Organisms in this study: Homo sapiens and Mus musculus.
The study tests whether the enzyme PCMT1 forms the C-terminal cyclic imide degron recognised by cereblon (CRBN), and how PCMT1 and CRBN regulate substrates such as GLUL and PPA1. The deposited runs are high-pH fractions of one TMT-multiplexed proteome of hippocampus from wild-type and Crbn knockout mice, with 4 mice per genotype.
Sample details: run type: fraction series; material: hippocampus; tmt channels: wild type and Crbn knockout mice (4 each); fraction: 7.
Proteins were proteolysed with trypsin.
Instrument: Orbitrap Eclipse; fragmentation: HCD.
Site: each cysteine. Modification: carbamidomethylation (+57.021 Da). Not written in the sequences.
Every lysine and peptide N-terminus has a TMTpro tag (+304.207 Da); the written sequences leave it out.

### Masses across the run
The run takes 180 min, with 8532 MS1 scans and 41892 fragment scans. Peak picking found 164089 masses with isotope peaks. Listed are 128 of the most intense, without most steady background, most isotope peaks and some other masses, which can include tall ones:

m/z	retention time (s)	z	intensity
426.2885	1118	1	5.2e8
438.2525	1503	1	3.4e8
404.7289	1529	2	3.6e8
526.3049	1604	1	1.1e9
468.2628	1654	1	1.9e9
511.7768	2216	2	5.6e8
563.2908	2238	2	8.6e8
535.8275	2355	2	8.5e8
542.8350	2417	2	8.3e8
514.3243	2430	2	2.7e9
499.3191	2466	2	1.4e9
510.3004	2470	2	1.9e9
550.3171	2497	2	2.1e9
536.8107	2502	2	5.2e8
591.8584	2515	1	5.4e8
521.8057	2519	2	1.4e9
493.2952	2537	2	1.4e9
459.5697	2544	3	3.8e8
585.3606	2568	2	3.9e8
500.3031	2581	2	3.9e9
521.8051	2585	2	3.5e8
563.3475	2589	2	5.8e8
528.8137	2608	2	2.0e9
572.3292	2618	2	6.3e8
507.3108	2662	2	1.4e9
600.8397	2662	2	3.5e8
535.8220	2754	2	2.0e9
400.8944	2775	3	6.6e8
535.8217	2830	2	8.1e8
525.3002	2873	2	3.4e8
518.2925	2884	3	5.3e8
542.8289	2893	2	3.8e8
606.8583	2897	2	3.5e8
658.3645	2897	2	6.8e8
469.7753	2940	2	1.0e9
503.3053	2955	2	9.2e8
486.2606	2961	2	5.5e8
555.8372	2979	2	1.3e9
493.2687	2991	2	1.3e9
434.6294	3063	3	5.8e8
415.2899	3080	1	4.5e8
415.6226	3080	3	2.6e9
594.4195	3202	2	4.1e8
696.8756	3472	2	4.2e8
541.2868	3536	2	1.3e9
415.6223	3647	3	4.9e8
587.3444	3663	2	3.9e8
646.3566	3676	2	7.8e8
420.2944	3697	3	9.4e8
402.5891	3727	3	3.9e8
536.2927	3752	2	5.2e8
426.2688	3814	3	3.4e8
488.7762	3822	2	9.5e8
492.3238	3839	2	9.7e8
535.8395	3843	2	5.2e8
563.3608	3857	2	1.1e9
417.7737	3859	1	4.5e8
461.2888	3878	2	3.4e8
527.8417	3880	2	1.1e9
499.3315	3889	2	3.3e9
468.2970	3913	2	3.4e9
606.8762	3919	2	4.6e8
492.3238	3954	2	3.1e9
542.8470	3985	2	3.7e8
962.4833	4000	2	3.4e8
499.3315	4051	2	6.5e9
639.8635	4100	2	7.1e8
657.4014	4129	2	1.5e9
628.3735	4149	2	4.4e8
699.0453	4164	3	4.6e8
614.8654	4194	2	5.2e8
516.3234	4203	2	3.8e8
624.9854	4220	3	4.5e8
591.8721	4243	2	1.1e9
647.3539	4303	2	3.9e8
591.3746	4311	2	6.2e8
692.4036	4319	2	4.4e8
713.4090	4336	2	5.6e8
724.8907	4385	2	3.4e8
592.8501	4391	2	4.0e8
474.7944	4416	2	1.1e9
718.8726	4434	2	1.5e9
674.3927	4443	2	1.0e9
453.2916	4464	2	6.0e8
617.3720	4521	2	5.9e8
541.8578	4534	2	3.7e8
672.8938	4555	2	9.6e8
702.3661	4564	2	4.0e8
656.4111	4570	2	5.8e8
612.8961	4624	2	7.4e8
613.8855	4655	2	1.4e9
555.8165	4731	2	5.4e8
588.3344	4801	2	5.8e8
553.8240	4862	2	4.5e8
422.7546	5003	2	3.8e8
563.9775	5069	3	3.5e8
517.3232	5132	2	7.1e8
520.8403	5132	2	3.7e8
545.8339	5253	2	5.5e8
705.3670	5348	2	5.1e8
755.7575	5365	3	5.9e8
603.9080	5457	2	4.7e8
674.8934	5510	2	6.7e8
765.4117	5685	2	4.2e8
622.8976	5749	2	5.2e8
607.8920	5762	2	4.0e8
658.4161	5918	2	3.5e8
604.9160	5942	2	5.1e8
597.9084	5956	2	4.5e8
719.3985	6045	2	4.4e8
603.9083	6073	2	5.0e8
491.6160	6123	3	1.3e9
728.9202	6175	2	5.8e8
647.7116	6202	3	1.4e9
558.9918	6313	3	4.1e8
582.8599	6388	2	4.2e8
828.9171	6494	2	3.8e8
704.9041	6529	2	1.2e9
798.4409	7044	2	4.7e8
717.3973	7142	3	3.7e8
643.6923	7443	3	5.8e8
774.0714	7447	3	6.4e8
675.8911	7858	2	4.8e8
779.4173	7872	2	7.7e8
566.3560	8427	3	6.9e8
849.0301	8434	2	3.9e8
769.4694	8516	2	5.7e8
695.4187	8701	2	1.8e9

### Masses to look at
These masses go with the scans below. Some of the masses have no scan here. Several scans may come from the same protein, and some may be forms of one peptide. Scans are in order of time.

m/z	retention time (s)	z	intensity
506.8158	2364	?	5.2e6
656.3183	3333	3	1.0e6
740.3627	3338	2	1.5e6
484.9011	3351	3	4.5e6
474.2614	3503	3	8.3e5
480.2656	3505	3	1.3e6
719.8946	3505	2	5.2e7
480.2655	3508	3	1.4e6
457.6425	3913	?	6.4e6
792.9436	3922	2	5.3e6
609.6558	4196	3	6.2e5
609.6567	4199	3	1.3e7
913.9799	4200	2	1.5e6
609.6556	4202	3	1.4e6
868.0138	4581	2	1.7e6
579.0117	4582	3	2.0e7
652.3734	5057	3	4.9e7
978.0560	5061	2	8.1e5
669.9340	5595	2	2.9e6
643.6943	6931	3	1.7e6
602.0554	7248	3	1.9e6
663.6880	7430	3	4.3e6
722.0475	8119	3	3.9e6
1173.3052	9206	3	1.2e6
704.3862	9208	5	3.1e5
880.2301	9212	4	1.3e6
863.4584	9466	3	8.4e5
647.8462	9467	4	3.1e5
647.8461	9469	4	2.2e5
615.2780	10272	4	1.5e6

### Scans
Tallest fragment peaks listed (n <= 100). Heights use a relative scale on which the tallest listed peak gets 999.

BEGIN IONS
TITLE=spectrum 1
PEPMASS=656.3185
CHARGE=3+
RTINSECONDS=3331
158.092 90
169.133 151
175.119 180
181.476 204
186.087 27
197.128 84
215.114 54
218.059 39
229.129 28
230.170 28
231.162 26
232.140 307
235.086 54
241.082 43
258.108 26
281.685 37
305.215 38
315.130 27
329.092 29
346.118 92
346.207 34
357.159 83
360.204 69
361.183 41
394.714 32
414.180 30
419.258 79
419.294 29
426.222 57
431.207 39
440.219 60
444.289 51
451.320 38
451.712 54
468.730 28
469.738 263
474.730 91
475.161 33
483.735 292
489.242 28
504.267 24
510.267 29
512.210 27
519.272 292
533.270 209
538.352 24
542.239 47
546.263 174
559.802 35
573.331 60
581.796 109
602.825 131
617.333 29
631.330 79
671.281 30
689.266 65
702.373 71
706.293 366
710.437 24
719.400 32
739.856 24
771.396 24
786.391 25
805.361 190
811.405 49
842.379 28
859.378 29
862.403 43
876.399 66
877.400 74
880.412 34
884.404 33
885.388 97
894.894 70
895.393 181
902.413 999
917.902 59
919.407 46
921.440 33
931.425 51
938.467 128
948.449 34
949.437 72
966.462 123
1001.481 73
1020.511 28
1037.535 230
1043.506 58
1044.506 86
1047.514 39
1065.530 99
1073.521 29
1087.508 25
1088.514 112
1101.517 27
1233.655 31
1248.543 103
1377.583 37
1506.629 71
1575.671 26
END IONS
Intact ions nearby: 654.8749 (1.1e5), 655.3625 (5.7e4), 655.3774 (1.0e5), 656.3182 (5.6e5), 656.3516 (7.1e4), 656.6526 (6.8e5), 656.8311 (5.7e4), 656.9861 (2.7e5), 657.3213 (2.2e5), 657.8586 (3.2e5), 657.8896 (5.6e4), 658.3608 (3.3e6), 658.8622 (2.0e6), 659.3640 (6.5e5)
Match: REECSVPVCGQEGR
Certainty: near certain, 99%
Next best: none
Assigned peaks: y1-NH3 = 158.09 | int VP-CO = 169.13 | y1 = 175.12 | int GQ = 186.09 | int VP = 197.13 | y2-NH3 = 215.11 | int CG = 218.06 | b1²⁺ = 231.16 | y2 = 232.14 | int QE = 258.11 | tag ion = 305.22 | int GQE = 315.13 | int CGQ = 346.12 | int PVC = 357.16 | b3²⁺ = 360.20 | y3 = 361.18 | int PVCG = 414.18 | b4²⁺ = 440.22 | y8²⁺ = 451.71 | b5-H2O²⁺ = 474.73 | int CGQE = 475.16 | b5²⁺ = 483.74 | y4 = 489.24 | b6²⁺ = 533.27 | int PVCGQ = 542.24 | y5 = 546.26 | b2-NH3 = 573.33 | b7²⁺ = 581.80 | b8²⁺ = 631.33 | int PVCGQE = 671.28 | y6-NH3 = 689.27 | b3-NH3 = 702.37 | y6 = 706.29 | b3 = 719.40 | b10²⁺ = 739.86 | y7 = 805.36 | b4-NH3 = 862.40 | y8-H2O = 884.40 | y8-NH3 = 885.39 | y8 = 902.41 | a5 = 938.47 | b5-H2O = 948.45 | b5-NH3 = 949.44 | b5 = 966.46 | y9 = 1001.48 | a6 = 1037.54 | b6-H2O = 1047.51 | b6 = 1065.53 | y10 = 1088.51 | y11 = 1248.54 | y12 = 1377.58 | y13 = 1506.63

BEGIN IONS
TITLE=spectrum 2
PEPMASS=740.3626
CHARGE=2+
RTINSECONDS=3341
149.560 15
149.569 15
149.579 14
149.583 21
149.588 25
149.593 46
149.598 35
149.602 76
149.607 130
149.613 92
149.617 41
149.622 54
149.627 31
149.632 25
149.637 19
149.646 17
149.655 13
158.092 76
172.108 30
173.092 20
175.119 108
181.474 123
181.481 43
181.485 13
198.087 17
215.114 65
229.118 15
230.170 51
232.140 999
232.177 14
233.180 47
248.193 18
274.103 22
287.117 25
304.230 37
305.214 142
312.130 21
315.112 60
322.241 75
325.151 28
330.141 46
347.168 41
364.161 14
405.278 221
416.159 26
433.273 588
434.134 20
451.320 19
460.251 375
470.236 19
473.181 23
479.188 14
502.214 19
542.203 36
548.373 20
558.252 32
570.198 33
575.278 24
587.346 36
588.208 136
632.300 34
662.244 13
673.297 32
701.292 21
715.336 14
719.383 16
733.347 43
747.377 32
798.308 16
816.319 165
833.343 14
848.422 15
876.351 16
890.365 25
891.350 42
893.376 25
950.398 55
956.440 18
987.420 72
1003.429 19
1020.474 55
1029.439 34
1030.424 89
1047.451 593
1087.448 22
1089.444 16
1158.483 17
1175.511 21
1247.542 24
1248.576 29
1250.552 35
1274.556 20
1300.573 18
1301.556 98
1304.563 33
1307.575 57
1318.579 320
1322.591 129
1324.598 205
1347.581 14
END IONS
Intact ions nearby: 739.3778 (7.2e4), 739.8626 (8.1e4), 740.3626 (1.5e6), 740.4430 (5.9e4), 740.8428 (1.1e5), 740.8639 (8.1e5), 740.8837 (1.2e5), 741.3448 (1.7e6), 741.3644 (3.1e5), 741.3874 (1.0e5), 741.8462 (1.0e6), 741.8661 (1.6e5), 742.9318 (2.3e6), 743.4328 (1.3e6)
Match: QPGCTGDLDGR
Certainty: near certain, 99%
Next best: none
Assigned peaks: y1-NH3 = 158.09 | y1 = 175.12 | y2-NH3 = 215.11 | int DL = 229.12 | y2 = 232.14 | int TGD = 274.10 | tag ion = 305.21 | int PGC = 315.11 | y3-NH3 = 330.14 | y3 = 347.17 | a1 = 405.28 | int PGCT = 416.16 | b1 = 433.27 | int CTGD = 434.13 | y4 = 460.25 | int PGCTG = 473.18 | y5-NH3 = 558.25 | y5 = 575.28 | b3 = 587.35 | int PGCTGD = 588.21 | y6 = 632.30 | y7-H2O = 715.34 | a4 = 719.38 | y7 = 733.35 | b4 = 747.38 | b5 = 848.42 | y8-NH3 = 876.35 | y8 = 893.38 | y9 = 950.40 | b7 = 1020.47 | y10-H2O = 1029.44 | y10-NH3 = 1030.42 | y10 = 1047.45 | b9 = 1248.58

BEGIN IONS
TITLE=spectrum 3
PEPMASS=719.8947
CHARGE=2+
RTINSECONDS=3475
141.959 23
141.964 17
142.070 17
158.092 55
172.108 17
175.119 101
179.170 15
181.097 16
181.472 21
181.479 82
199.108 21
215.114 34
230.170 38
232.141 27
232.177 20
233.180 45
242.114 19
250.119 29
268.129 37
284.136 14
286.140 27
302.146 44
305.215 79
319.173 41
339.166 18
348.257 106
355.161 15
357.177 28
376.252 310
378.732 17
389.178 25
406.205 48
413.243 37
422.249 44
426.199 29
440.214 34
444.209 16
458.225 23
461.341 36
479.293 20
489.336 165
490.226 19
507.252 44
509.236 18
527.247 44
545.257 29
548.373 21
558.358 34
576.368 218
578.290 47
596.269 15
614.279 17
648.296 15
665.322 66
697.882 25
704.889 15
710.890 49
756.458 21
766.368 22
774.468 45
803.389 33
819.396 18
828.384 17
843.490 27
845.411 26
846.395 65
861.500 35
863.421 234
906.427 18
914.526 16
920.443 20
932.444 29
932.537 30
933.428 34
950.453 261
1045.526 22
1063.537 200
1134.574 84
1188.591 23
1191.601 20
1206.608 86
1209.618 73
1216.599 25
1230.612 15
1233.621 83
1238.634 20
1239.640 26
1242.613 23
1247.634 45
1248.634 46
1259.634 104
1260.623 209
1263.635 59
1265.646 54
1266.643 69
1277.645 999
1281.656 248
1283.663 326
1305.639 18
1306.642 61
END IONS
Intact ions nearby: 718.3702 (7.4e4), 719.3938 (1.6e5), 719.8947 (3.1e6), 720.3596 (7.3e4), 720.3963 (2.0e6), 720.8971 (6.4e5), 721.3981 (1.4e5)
Match: AISPTSATSSGR
Certainty: near certain, 99%
Next best: none
Assigned peaks: y1-NH3 = 158.09 | y1 = 175.12 | int PT-H2O = 181.10 | int PT = 199.11 | y2-NH3 = 215.11 | y2 = 232.14 | int SPT-H2O = 268.13 | int SPT = 286.14 | y3-NH3 = 302.15 | tag ion = 305.22 | y3 = 319.17 | a1 = 348.26 | int PTSA = 357.18 | b1 = 376.25 | y4-NH3 = 389.18 | y4 = 406.21 | int PTSAT = 458.23 | a2 = 461.34 | b2 = 489.34 | y5-NH3 = 490.23 | y5 = 507.25 | int PTSATS = 545.26 | a3 = 548.37 | b3-H2O = 558.36 | b3 = 576.37 | y6 = 578.29 | y7-NH3 = 648.30 | y7 = 665.32 | prec-H2O²⁺ = 710.89 | b5-H2O = 756.46 | y8 = 766.37 | b5 = 774.47 | b6-H2O = 843.49 | y9-H2O = 845.41 | y9-NH3 = 846.40 | b6 = 861.50 | y9 = 863.42 | b7-H2O = 914.53 | y10-H2O = 932.44 | b7 = 932.54 | y10-NH3 = 933.43 | y10 = 950.45 | y11-H2O = 1045.53 | y11 = 1063.54

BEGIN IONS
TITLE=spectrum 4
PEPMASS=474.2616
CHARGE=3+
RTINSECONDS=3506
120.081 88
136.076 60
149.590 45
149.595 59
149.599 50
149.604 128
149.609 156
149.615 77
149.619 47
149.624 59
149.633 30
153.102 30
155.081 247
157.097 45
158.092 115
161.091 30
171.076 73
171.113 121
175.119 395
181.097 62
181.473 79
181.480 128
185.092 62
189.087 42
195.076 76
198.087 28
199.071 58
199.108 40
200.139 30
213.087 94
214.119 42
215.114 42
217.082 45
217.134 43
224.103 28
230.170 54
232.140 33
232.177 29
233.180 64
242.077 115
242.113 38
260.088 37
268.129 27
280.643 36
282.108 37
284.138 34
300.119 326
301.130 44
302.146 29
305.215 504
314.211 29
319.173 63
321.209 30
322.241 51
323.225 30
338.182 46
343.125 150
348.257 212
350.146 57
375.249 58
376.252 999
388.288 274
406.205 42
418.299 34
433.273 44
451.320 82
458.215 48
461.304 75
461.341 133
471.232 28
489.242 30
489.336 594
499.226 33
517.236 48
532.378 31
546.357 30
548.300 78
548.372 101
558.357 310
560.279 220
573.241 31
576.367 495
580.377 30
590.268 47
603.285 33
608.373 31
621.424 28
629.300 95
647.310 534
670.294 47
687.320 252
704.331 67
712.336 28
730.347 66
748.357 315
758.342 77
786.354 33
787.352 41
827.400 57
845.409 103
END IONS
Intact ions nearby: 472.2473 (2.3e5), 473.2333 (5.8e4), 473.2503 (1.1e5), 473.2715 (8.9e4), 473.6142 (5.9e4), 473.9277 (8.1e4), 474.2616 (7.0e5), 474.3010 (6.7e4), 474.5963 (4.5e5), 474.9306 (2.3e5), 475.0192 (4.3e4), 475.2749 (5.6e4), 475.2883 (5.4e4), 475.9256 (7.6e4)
Compared with scan 3, the neutral mass is about 18.01 Da lighter. Recurring here: that scan's b1, b2, b3, y1, y2, y3 and y4. Shifted by that mass: that scan's y5 to 489.24, y6 to 560.28, y7 to 647.31, y8 to 748.36, y9 to 845.41.
Match: AISPTSAT(-h2o)SSGR
Certainty: very likely, 85%
Next best: none
Assigned peaks: int AT(-h2o) = 155.08 | int SP-CO = 157.10 | y1-NH3 = 158.09 | int TS-CO = 161.09 | int T(-h2o)S = 171.08 | int PT-CO = 171.11 | y1 = 175.12 | int PT-H2O = 181.10 | int SP = 185.09 | int TS = 189.09 | int PT = 199.11 | y2-NH3 = 215.11 | int SAT(-h2o)-H2O = 224.10 | y2 = 232.14 | int SAT(-h2o) = 242.11 | y6²⁺ = 280.64 | y3-NH3 = 302.15 | tag ion = 305.22 | y3 = 319.17 | a1 = 348.26 | b1 = 376.25 | y4 = 406.21 | y10-NH3²⁺ = 458.22 | a2 = 461.34 | y5-H2O = 471.23 | y5 = 489.24 | b2 = 489.34 | a3 = 548.37 | b3-H2O = 558.36 | y6 = 560.28 | b3 = 576.37 | y7-H2O = 629.30 | y7 = 647.31 | y8-H2O = 730.35 | y8 = 748.36 | y9-H2O = 827.40 | y9 = 845.41

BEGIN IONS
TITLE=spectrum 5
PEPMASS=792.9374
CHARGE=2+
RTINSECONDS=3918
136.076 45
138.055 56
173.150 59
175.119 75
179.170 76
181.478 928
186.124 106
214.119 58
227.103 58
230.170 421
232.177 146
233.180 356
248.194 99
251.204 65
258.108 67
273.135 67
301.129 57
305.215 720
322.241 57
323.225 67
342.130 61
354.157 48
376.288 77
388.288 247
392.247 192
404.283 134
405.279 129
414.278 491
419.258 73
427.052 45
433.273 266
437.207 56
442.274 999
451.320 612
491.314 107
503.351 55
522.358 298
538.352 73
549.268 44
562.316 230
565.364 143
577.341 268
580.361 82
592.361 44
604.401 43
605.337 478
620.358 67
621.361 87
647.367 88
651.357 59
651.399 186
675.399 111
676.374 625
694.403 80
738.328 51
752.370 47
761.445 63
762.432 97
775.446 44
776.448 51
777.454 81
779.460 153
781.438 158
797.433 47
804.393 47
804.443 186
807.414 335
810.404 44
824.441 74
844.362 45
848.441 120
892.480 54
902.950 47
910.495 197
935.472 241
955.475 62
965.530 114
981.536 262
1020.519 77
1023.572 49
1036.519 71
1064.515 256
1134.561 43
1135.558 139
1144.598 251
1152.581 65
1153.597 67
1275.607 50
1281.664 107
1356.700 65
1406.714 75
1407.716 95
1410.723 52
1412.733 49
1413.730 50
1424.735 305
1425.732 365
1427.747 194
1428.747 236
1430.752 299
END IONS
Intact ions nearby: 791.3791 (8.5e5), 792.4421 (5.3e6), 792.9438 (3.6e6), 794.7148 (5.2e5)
Match: QELESENK
Certainty: near certain, 99%
Next best: none
Assigned peaks: tag ion = 305.22 | a1 = 405.28 | b1 = 433.27 | y1 = 451.32 | b2 = 562.32 | y2 = 565.36 | b3 = 675.40 | y3 = 694.40 | a4 = 776.45 | y4 = 781.44 | b4 = 804.44 | b6 = 1020.52 | y6 = 1023.57 | b7 = 1134.56

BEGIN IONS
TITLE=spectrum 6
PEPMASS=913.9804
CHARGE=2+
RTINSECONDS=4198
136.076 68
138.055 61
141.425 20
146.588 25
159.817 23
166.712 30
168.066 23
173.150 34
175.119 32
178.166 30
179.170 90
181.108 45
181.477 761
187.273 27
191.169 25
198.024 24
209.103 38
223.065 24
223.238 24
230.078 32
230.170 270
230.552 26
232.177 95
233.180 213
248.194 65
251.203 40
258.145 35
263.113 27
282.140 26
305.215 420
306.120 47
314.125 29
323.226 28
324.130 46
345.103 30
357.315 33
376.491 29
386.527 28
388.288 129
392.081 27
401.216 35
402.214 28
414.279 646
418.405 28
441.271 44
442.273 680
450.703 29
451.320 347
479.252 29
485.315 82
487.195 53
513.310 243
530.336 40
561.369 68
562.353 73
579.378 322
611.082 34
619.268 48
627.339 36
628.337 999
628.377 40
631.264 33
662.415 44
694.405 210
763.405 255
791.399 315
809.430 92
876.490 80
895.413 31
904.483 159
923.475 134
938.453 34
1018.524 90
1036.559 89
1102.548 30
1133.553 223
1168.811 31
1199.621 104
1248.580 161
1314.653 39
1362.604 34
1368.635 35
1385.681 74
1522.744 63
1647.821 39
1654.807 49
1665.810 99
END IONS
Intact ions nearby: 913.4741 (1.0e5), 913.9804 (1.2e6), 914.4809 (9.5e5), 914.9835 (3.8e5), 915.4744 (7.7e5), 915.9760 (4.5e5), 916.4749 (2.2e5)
Match: HADYLNDDQK
Certainty: near certain, 99%
Next best: none
Assigned peaks: imm. Y = 136.08 | int ND = 230.08 | tag ion = 305.22 | int NDD = 345.10 | a1 = 414.28 | b1 = 442.27 | y1 = 451.32 | a2 = 485.32 | b2 = 513.31 | y2-H2O = 561.37 | y2-NH3 = 562.35 | y2 = 579.38 | b3 = 628.34 | y3 = 694.41 | a4 = 763.41 | b4 = 791.40 | y4 = 809.43 | a5 = 876.49 | b5 = 904.48 | y5 = 923.48 | b6 = 1018.52 | y6 = 1036.56 | b7 = 1133.55 | y7 = 1199.62 | b8 = 1248.58 | y8 = 1314.65 | y9 = 1385.68

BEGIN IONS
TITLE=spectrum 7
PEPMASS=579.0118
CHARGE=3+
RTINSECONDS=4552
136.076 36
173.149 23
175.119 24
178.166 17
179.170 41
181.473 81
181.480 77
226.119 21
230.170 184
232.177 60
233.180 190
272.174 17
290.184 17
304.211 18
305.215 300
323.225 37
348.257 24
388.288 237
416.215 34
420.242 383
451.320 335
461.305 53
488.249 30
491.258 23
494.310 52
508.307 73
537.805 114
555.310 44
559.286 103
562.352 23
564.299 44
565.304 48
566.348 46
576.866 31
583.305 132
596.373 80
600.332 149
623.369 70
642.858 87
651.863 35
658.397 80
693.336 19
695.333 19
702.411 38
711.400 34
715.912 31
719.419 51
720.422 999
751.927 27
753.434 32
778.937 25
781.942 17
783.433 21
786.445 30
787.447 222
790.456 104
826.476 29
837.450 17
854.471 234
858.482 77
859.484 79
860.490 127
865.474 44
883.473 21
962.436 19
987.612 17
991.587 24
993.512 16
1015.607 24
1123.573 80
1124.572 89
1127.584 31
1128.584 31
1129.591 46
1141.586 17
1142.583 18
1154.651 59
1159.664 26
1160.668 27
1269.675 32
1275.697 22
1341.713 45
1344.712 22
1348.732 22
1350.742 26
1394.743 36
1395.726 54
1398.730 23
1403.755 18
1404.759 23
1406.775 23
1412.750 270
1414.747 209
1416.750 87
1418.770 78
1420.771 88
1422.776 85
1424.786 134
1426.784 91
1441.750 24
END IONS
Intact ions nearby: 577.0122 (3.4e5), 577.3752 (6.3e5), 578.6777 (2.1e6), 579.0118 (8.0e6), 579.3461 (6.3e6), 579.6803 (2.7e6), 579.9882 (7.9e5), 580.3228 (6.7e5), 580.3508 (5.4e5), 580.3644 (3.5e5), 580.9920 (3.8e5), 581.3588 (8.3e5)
Match: DYKPGDK
Certainty: near certain, 99%
Next best: none
Assigned peaks: imm. Y = 136.08 | tag ion = 305.22 | b1 = 420.24 | y1 = 451.32 | b3²⁺ = 508.31 | a2 = 555.31 | y2 = 566.35 | y5²⁺ = 576.87 | b2 = 583.31 | y3 = 623.37 | b6²⁺ = 642.86 | y6²⁺ = 658.40 | y4-H2O = 702.41 | y4 = 720.42 | a3 = 987.61 | b3 = 1015.61

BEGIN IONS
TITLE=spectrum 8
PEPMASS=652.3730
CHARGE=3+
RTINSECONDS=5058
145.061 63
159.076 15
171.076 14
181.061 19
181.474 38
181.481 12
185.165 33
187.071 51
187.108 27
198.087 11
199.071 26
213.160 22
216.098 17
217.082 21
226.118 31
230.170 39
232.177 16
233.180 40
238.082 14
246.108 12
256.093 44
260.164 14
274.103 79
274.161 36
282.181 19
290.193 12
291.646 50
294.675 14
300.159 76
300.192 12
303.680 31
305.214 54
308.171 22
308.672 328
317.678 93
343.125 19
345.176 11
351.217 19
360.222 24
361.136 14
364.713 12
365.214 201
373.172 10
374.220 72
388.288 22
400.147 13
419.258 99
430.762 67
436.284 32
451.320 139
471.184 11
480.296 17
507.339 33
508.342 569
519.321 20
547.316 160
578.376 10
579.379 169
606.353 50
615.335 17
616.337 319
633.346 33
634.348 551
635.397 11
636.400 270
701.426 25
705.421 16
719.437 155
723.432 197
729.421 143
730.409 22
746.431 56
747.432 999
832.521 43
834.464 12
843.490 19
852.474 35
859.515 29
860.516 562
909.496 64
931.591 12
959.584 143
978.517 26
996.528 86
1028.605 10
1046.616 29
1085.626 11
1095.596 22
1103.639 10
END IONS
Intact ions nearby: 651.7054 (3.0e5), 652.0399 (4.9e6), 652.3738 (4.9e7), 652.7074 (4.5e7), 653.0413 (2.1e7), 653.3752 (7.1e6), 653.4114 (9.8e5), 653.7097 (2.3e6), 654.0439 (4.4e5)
Match: NQSIIVSGESGAGK
Certainty: near certain, 99%
Next best: none
Assigned peaks: int SG = 145.06 | int GE-CO = 159.08 | int IV-CO = 185.17 | int GE = 187.07 | int VS = 187.11 | int QS-H2O = 198.09 | int ES-H2O = 199.07 | int IV = 213.16 | int QS = 216.10 | int ES = 217.08 | int SGE-H2O = 256.09 | int SGE = 274.10 | int IVS-H2O = 282.18 | y3²⁺ = 290.19 | int IVS = 300.19 | tag ion = 305.21 | int SGES = 361.14 | int VSGE = 373.17 | b1 = 419.26 | y1 = 451.32 | y2 = 508.34 | a2 = 519.32 | b2 = 547.32 | y3 = 579.38 | a3 = 606.35 | b3-H2O = 616.34 | b3 = 634.35 | y4 = 636.40 | y5-H2O = 705.42 | a4 = 719.44 | y5 = 723.43 | b4-H2O = 729.42 | b4-NH3 = 730.41 | b4 = 747.43 | a5 = 832.52 | y6-H2O = 834.46 | b5-NH3 = 843.49 | y6 = 852.47 | b5 = 860.52 | y7 = 909.50 | a6 = 931.59 | b6 = 959.58 | y8-H2O = 978.52 | y8 = 996.53 | b7-H2O = 1028.61 | b7 = 1046.62 | b8-H2O = 1085.63 | y9 = 1095.60 | b8 = 1103.64

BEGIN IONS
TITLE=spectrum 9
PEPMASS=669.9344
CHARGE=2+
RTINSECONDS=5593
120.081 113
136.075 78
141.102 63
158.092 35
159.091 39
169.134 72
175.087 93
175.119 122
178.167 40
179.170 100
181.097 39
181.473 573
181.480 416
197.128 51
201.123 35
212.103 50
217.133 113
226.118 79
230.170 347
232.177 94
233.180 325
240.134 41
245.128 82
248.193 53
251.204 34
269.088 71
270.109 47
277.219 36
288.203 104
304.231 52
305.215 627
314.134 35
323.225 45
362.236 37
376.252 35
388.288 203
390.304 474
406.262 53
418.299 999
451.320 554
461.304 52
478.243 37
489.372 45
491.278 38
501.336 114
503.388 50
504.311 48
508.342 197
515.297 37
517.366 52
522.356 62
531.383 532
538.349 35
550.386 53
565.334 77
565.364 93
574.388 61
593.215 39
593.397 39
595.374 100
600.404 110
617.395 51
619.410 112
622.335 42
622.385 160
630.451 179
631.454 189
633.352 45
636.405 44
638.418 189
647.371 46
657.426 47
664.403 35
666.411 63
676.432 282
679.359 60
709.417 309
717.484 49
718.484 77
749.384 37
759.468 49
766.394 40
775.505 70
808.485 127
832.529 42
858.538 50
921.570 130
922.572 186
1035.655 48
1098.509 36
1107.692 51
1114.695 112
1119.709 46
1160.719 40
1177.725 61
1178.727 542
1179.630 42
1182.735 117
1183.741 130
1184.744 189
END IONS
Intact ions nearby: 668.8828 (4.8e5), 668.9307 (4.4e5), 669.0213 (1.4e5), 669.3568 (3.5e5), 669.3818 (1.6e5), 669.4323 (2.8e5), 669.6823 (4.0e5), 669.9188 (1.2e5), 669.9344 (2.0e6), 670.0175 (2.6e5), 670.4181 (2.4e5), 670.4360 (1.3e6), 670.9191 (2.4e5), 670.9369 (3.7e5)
Match: ILVSGGGK
Certainty: toss-up, 50%
Next best: LLVSGGGK [toss-up, 50%]
The sequence fits with Ile and with Leu.
Assigned peaks (best match): tag ion = 305.22 | a1 = 390.30 | b1 = 418.30 | y1 = 451.32 | a2 = 503.39 | y2 = 508.34 | b2 = 531.38 | y3 = 565.36 | y4 = 622.39 | b3 = 630.45 | y5 = 709.42 | b4 = 717.48 | y6 = 808.49 | y7 = 921.57

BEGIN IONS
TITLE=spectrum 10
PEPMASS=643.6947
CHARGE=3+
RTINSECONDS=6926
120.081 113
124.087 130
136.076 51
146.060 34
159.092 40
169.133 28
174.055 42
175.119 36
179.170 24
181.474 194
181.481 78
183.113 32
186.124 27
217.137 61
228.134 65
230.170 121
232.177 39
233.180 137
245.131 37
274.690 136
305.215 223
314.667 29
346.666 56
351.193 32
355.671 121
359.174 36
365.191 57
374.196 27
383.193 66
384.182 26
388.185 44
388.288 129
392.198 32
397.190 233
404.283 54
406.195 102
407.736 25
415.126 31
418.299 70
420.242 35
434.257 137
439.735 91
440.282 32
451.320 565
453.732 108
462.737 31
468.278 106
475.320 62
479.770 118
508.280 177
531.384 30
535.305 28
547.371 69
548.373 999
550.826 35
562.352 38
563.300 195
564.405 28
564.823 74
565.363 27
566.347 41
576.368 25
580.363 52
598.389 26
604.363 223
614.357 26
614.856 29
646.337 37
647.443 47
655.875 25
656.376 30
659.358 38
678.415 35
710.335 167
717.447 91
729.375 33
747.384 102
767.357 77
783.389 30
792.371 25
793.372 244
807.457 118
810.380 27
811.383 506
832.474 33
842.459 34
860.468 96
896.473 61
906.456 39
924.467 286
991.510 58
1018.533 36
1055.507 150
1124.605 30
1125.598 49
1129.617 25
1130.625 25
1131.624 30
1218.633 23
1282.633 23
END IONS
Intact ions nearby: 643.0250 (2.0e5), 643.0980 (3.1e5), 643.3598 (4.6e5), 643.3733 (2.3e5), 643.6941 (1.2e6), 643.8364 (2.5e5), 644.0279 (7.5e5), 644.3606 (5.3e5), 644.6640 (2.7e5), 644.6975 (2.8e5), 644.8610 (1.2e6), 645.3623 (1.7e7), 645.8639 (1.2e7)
Match: EEM(ox)TLMLNVPK
Certainty: near certain, 99%
Next best: none
Assigned peaks: y2²⁺ = 274.69 | tag ion = 305.22 | int MLN = 359.17 | b1 = 434.26 | y1 = 451.32 | a2 = 535.31 | y2 = 548.37 | b2 = 563.30 | b3-CH4SO = 646.34 | y3 = 647.44 | b3 = 710.34 | b4-CH4SO = 747.38 | a4 = 783.39 | b4-H2O = 793.37 | b4 = 811.38 | b5-CH4SO = 860.47 | a5 = 896.47 | b5-H2O = 906.46 | b5 = 924.47 | b6-CH4SO = 991.51 | b6 = 1055.51 | b8-CH4SO = 1218.63 | b8 = 1282.63

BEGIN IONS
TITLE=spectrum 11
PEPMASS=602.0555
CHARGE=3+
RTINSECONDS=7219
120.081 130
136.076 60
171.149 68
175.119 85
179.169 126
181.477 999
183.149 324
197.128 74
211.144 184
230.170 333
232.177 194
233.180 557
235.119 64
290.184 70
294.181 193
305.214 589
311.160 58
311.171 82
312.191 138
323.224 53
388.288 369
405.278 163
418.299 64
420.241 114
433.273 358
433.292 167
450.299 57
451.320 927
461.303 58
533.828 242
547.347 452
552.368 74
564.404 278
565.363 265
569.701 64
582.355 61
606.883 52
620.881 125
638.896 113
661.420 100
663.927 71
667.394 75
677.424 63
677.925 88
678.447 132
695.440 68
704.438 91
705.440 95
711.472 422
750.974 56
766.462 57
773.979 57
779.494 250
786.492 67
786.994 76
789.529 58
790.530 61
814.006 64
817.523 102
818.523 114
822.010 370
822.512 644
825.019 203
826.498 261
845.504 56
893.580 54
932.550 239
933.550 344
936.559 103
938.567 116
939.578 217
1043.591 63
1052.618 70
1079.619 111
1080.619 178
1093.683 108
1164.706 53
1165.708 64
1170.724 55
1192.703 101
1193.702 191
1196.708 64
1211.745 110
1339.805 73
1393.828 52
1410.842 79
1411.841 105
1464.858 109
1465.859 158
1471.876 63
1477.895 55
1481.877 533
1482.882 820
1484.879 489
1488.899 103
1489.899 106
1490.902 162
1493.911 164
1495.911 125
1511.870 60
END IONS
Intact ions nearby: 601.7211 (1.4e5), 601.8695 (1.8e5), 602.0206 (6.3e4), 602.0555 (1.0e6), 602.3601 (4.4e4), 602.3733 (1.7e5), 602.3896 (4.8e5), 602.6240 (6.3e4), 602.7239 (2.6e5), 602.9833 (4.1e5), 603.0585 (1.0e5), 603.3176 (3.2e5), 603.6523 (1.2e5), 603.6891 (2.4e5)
Match: QKLDFLK
Certainty: near certain, 99%
Next best: none
Assigned peaks: imm. F = 120.08 | tag ion = 305.21 | a1 = 405.28 | b1 = 433.27 | b2²⁺ = 433.29 | y1 = 451.32 | b4²⁺ = 547.35 | y2 = 564.40 | b5²⁺ = 620.88 | int KLD = 661.42 | b6²⁺ = 677.42 | b6²⁺ iso1 = 677.93 | y3 = 711.47 | y4 = 826.50 | y5 = 939.58 | b4 = 1093.68

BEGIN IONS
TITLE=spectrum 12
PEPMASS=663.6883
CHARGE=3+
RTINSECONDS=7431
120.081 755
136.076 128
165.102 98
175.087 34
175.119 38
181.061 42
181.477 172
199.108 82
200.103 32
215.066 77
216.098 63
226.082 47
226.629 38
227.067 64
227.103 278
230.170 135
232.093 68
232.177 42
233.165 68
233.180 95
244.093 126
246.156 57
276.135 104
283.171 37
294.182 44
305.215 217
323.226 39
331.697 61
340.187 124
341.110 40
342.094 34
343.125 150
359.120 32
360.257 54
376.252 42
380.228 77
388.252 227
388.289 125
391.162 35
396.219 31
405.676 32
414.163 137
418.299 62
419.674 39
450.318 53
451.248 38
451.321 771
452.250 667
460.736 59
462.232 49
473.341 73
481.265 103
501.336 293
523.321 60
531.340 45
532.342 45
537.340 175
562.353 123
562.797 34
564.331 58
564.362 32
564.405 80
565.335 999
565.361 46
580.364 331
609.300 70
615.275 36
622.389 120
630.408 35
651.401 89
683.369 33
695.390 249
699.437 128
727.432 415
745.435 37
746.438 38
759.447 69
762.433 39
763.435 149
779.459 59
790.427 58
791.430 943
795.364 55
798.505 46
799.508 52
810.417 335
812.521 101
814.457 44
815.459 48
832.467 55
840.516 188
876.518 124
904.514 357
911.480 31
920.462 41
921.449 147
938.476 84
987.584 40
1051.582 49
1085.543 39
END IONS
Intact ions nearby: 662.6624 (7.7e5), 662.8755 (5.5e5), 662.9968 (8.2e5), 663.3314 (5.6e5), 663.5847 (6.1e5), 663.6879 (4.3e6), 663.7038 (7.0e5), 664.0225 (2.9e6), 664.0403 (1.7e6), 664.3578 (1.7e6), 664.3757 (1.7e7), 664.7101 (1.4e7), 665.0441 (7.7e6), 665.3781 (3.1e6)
Match: M(ox)LPELFQDDEK
Certainty: near certain, 99%
Next best: none
Assigned peaks: imm. F = 120.08 | int PE-CO = 199.11 | int QD-CO = 216.10 | int PE = 227.10 | int QD = 244.09 | int FQ = 276.14 | tag ion = 305.22 | int LPE = 340.19 | int QDD = 359.12 | int FQD = 391.16 | y1 = 451.32 | b1 = 452.25 | y5-H2O²⁺ = 460.74 | b2-CH4SO = 501.34 | a2 = 537.34 | y2-H2O = 562.35 | b2 = 565.34 | y2 = 580.36 | y3 = 695.39 | b4-CH4SO = 727.43 | a4 = 763.44 | b4 = 791.43 | y4 = 810.42 | b5-CH4SO = 840.52 | a5 = 876.52 | b5 = 904.51 | y5-H2O = 920.46 | y5-NH3 = 921.45 | y5 = 938.48 | b6-CH4SO = 987.58 | b6 = 1051.58 | y6 = 1085.54

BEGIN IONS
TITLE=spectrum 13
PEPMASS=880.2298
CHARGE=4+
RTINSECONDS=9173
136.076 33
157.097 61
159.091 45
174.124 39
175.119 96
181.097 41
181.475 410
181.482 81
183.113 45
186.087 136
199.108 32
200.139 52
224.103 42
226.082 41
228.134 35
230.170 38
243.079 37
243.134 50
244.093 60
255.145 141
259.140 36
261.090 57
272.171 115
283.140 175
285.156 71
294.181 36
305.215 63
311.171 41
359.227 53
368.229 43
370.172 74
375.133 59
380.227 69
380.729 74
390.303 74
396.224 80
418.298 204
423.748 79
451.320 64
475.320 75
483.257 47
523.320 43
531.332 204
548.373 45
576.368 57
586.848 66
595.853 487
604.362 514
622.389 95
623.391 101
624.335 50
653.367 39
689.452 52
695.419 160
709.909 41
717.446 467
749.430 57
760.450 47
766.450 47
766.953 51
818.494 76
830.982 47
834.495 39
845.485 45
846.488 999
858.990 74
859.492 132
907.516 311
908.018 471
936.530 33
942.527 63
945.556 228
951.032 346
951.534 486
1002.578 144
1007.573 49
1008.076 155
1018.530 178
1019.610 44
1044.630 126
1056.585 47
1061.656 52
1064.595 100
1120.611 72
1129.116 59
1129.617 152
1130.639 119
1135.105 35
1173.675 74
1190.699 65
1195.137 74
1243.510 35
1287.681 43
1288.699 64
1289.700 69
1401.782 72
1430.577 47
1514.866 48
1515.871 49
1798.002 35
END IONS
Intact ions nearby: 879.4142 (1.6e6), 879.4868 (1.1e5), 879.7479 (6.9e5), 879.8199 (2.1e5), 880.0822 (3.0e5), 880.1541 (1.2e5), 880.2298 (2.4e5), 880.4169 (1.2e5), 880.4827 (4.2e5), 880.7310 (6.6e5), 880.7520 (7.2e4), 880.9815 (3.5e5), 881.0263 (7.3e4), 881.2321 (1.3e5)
Match: IGELEVGQMENISPGQIIDEPIRPVNIPR
Certainty: near certain, 99%
Next best: none
Assigned peaks: int VG = 157.10 | y1 = 175.12 | int GQ = 186.09 | int NI-CO = 200.14 | int EN-H2O = 226.08 | int NI = 228.13 | int ME-H2O = 243.08 | int EL = 243.13 | int EN = 244.09 | y2-NH3 = 255.15 | int ME = 261.09 | y2 = 272.17 | int PGQ = 283.14 | int VGQ = 285.16 | tag ion = 305.22 | int PVN = 311.17 | y3-NH3 = 368.23 | int SPGQ = 370.17 | int MEN = 375.13 | a1 = 390.30 | int PGQI = 396.22 | b1 = 418.30 | b2 = 475.32 | y9²⁺ = 531.33 | a3 = 576.37 | y10-H2O²⁺ = 586.85 | y10²⁺ = 595.85 | b3 = 604.36 | int PGQIID = 624.34 | y11²⁺ = 653.37 | a4 = 689.45 | y6 = 695.42 | y12²⁺ = 709.91 | b4 = 717.45 | y13²⁺ = 766.45 | y13²⁺ iso1 = 766.95 | a5 = 818.49 | y7-NH3 = 834.50 | b5 = 846.49 | y15²⁺ = 858.99 | y15²⁺ iso1 = 859.49 | y16²⁺ = 907.52 | y16²⁺ iso1 = 908.02 | y17-NH3²⁺ = 942.53 | b6 = 945.56 | y17²⁺ = 951.03 | y17²⁺ iso1 = 951.53 | b7 = 1002.58 | y18²⁺ = 1007.57 | y9-NH3 = 1044.63 | y9 = 1061.66 | y19²⁺ = 1064.60 | y20-NH3²⁺ = 1120.61 | y20²⁺ = 1129.12 | y20²⁺ iso1 = 1129.62 | b8 = 1130.64 | y10-NH3 = 1173.68 | y10 = 1190.70 | y11-NH3 = 1288.70 | y11-NH3 iso1 = 1289.70 | y12-NH3 = 1401.78 | y13-NH3 = 1514.87 | y13-NH3 iso1 = 1515.87

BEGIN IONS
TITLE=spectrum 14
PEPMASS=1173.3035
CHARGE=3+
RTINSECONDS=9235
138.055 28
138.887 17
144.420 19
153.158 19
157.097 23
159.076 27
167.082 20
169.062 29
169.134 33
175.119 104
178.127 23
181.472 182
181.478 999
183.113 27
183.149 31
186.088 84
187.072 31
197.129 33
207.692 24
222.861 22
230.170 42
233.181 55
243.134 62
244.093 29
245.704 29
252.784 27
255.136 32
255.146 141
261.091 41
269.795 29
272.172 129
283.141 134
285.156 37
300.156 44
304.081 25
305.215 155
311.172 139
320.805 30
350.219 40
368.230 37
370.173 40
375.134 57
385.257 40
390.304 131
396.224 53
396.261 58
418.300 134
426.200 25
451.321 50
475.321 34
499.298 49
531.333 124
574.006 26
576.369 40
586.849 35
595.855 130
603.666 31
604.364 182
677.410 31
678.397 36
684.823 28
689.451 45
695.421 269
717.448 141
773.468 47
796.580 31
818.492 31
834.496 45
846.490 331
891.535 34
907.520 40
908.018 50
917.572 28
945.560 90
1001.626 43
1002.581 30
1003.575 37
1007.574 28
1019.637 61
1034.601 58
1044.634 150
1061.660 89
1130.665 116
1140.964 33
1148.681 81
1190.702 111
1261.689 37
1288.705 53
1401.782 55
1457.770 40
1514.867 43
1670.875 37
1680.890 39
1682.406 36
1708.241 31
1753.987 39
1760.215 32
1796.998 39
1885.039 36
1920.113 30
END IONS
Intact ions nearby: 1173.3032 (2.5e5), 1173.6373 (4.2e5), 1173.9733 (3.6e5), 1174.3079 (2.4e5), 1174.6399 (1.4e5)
Same neutral mass as scan 13, in a different charge state. Shared peaks include scan 13's y2, y6, y9, y9²⁺, y10, y10²⁺, y16²⁺ and y18²⁺.
Match: IGELEVGQMENISPGQIIDEPIRPVNIPR
Certainty: near certain, 99%
Next best: none
Assigned peaks: int VG = 157.10 | int GE-CO = 159.08 | int GE-H2O = 169.06 | int PV-CO = 169.13 | y1 = 175.12 | int GQ = 186.09 | int GE = 187.07 | int PV = 197.13 | int EL = 243.13 | int EN = 244.09 | y2-NH3 = 255.15 | int ME = 261.09 | y2 = 272.17 | int PGQ = 283.14 | int VGQ = 285.16 | int GEL = 300.16 | tag ion = 305.22 | int PVN = 311.17 | y3-NH3 = 368.23 | int SPGQ = 370.17 | int MEN = 375.13 | y3 = 385.26 | a1 = 390.30 | int PGQI = 396.22 | b1 = 418.30 | b2 = 475.32 | y4 = 499.30 | y9²⁺ = 531.33 | a3 = 576.37 | y10-H2O²⁺ = 586.85 | y10²⁺ = 595.86 | b3 = 604.36 | int PIRPVN = 677.41 | y6-NH3 = 678.40 | a4 = 689.45 | y6 = 695.42 | b4 = 717.45 | a5 = 818.49 | y7-NH3 = 834.50 | b5 = 846.49 | y16²⁺ = 907.52 | y16²⁺ iso1 = 908.02 | b6 = 945.56 | b7 = 1002.58 | y18²⁺ = 1007.57 | y9-NH3 = 1044.63 | y9 = 1061.66 | y10 = 1190.70 | b9 = 1261.69 | y11-NH3 = 1288.71 | y12-NH3 = 1401.78 | y26²⁺ = 1457.77 | y13-NH3 = 1514.87 | y16-NH3 = 1797.00

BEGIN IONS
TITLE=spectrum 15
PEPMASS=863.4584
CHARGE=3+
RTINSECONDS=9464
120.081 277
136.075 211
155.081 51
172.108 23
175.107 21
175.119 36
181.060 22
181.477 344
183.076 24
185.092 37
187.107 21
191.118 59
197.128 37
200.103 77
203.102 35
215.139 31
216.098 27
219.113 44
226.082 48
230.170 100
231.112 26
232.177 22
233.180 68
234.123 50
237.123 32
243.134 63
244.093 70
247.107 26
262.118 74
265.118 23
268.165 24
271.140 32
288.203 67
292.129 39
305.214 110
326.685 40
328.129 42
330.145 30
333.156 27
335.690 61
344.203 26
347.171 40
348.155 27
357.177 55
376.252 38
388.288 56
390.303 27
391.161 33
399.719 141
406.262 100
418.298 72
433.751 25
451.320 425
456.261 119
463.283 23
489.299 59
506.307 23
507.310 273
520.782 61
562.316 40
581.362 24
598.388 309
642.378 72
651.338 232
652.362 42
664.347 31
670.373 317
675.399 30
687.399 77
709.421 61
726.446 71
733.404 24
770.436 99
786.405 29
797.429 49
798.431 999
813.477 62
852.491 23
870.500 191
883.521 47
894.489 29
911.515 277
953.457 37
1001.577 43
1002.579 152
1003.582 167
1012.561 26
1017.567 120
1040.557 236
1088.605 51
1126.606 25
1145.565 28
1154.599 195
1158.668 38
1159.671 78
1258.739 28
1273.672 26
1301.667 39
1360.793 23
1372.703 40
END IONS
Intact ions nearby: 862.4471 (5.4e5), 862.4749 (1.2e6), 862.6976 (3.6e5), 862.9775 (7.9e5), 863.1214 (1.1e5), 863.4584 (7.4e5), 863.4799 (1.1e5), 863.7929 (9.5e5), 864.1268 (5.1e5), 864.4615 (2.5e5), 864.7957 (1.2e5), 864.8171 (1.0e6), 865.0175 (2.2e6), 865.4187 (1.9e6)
Match: TTYQIENFAQAFGSQFK
Certainty: near certain, 99%
Next best: none
Assigned peaks: imm. F = 120.08 | imm. Y = 136.08 | int AQ-CO = 172.11 | int FA-CO = 191.12 | int AQ = 200.10 | int IE-CO = 215.14 | int SQ = 216.10 | int FA = 219.11 | int EN-H2O = 226.08 | int NF-CO = 234.12 | int TY-CO = 237.12 | int IE = 243.13 | int EN = 244.09 | int TY-H2O = 247.11 | int NF = 262.12 | int TY = 265.12 | int AQA = 271.14 | int YQ = 292.13 | tag ion = 305.21 | int NFA = 333.16 | int FAQ = 347.17 | int IEN = 357.18 | int ENF = 391.16 | b1 = 406.26 | y1 = 451.32 | b2-H2O = 489.30 | b2 = 507.31 | y2-NH3 = 581.36 | y2 = 598.39 | a3 = 642.38 | b3-H2O = 652.36 | b3 = 670.37 | y3-NH3 = 709.42 | y3 = 726.45 | a4 = 770.44 | b4 = 798.43 | y4 = 813.48 | y5-H2O = 852.49 | y5 = 870.50 | a5 = 883.52 | b5-NH3 = 894.49 | b5 = 911.52 | a6 = 1012.56 | y6 = 1017.57 | b6 = 1040.56 | y7 = 1088.61 | a7 = 1126.61 | b7 = 1154.60 | a8 = 1273.67 | b8 = 1301.67 | b9 = 1372.70

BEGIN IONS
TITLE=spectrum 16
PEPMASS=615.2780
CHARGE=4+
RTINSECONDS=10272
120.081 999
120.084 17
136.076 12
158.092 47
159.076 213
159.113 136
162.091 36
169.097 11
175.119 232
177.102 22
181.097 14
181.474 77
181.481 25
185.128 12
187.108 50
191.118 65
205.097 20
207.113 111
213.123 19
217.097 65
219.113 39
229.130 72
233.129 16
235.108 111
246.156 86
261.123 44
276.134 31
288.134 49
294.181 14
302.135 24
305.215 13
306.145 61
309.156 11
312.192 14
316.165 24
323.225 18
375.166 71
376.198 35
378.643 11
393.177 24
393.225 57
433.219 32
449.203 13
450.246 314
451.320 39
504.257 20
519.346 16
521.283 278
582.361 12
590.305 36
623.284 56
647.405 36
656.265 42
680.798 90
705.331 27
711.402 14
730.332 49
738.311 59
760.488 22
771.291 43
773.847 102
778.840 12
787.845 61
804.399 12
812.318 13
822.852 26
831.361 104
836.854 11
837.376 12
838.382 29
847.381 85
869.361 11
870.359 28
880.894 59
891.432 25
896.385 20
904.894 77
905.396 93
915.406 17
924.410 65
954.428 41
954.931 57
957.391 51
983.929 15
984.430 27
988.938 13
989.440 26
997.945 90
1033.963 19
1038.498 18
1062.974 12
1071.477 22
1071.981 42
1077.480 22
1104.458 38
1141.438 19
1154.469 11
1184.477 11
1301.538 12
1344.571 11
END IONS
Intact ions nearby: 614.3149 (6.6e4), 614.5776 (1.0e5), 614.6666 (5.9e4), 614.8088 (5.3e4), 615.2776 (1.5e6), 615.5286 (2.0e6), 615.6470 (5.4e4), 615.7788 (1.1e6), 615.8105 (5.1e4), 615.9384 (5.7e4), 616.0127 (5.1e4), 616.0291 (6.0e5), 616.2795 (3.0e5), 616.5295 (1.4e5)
Match: unknown

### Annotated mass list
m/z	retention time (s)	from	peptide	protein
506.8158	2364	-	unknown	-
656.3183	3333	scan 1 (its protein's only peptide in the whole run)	REECSVPVCGQEGR	F2 (rests on one peptide)
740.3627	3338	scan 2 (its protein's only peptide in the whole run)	QPGCTGDLDGR	Dcaf5 (rests on one peptide)
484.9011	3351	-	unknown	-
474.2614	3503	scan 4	AISPTSAT(-h2o)SSGR	Myo5a
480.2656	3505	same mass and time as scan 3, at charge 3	AISPTSATSSGR	Myo5a
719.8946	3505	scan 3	AISPTSATSSGR	Myo5a
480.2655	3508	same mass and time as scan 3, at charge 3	AISPTSATSSGR	Myo5a
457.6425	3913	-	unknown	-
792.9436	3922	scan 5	QELESENK	Myo5a (or a close relative)
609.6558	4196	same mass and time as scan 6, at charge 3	HADYLNDDQK	Myo5a
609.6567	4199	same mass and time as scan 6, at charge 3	HADYLNDDQK	Myo5a
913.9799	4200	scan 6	HADYLNDDQK	Myo5a
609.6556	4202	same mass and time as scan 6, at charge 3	HADYLNDDQK	Myo5a
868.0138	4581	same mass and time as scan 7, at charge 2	DYKPGDK	Myo5a
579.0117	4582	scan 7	DYKPGDK	Myo5a
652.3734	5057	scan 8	NQSIIVSGESGAGK	Myo5a (or a close relative)
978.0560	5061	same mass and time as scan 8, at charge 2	NQSIIVSGESGAGK	Myo5a (or a close relative)
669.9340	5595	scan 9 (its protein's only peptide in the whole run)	ILVSGGGK (I or L uncertain)	Gpt2 (rests on one peptide)
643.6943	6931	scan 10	EEM(ox)TLMLNVPK	Myo5a
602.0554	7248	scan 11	QKLDFLK	Tm9sf2
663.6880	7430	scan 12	M(ox)LPELFQDDEK	Myo5a
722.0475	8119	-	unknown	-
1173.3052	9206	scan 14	IGELEVGQMENISPGQIIDEPIRPVNIPR	Myo5a
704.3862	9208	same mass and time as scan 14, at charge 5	IGELEVGQMENISPGQIIDEPIRPVNIPR	Myo5a
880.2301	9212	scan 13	IGELEVGQMENISPGQIIDEPIRPVNIPR	Myo5a
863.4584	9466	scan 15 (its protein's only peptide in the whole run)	TTYQIENFAQAFGSQFK	Znf281 (rests on one peptide)
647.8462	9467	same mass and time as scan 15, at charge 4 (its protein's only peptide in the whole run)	TTYQIENFAQAFGSQFK	Znf281 (rests on one peptide)
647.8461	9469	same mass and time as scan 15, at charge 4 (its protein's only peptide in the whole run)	TTYQIENFAQAFGSQFK	Znf281 (rests on one peptide)
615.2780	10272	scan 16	unknown	-

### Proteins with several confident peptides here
- Scans 3, 4, 5, 6, 7, 8, 10, 12, 13 and 14: 8 peptides of Unconventional myosin-Va (Myo5a, Q99104). These scans cover residues 30-36, 156-169, 587-609, 1097-1107, 1209-1216, 1438-1466 and 1517-1526 of its 1853 residues. 2 of the peptides could also come from a close relative.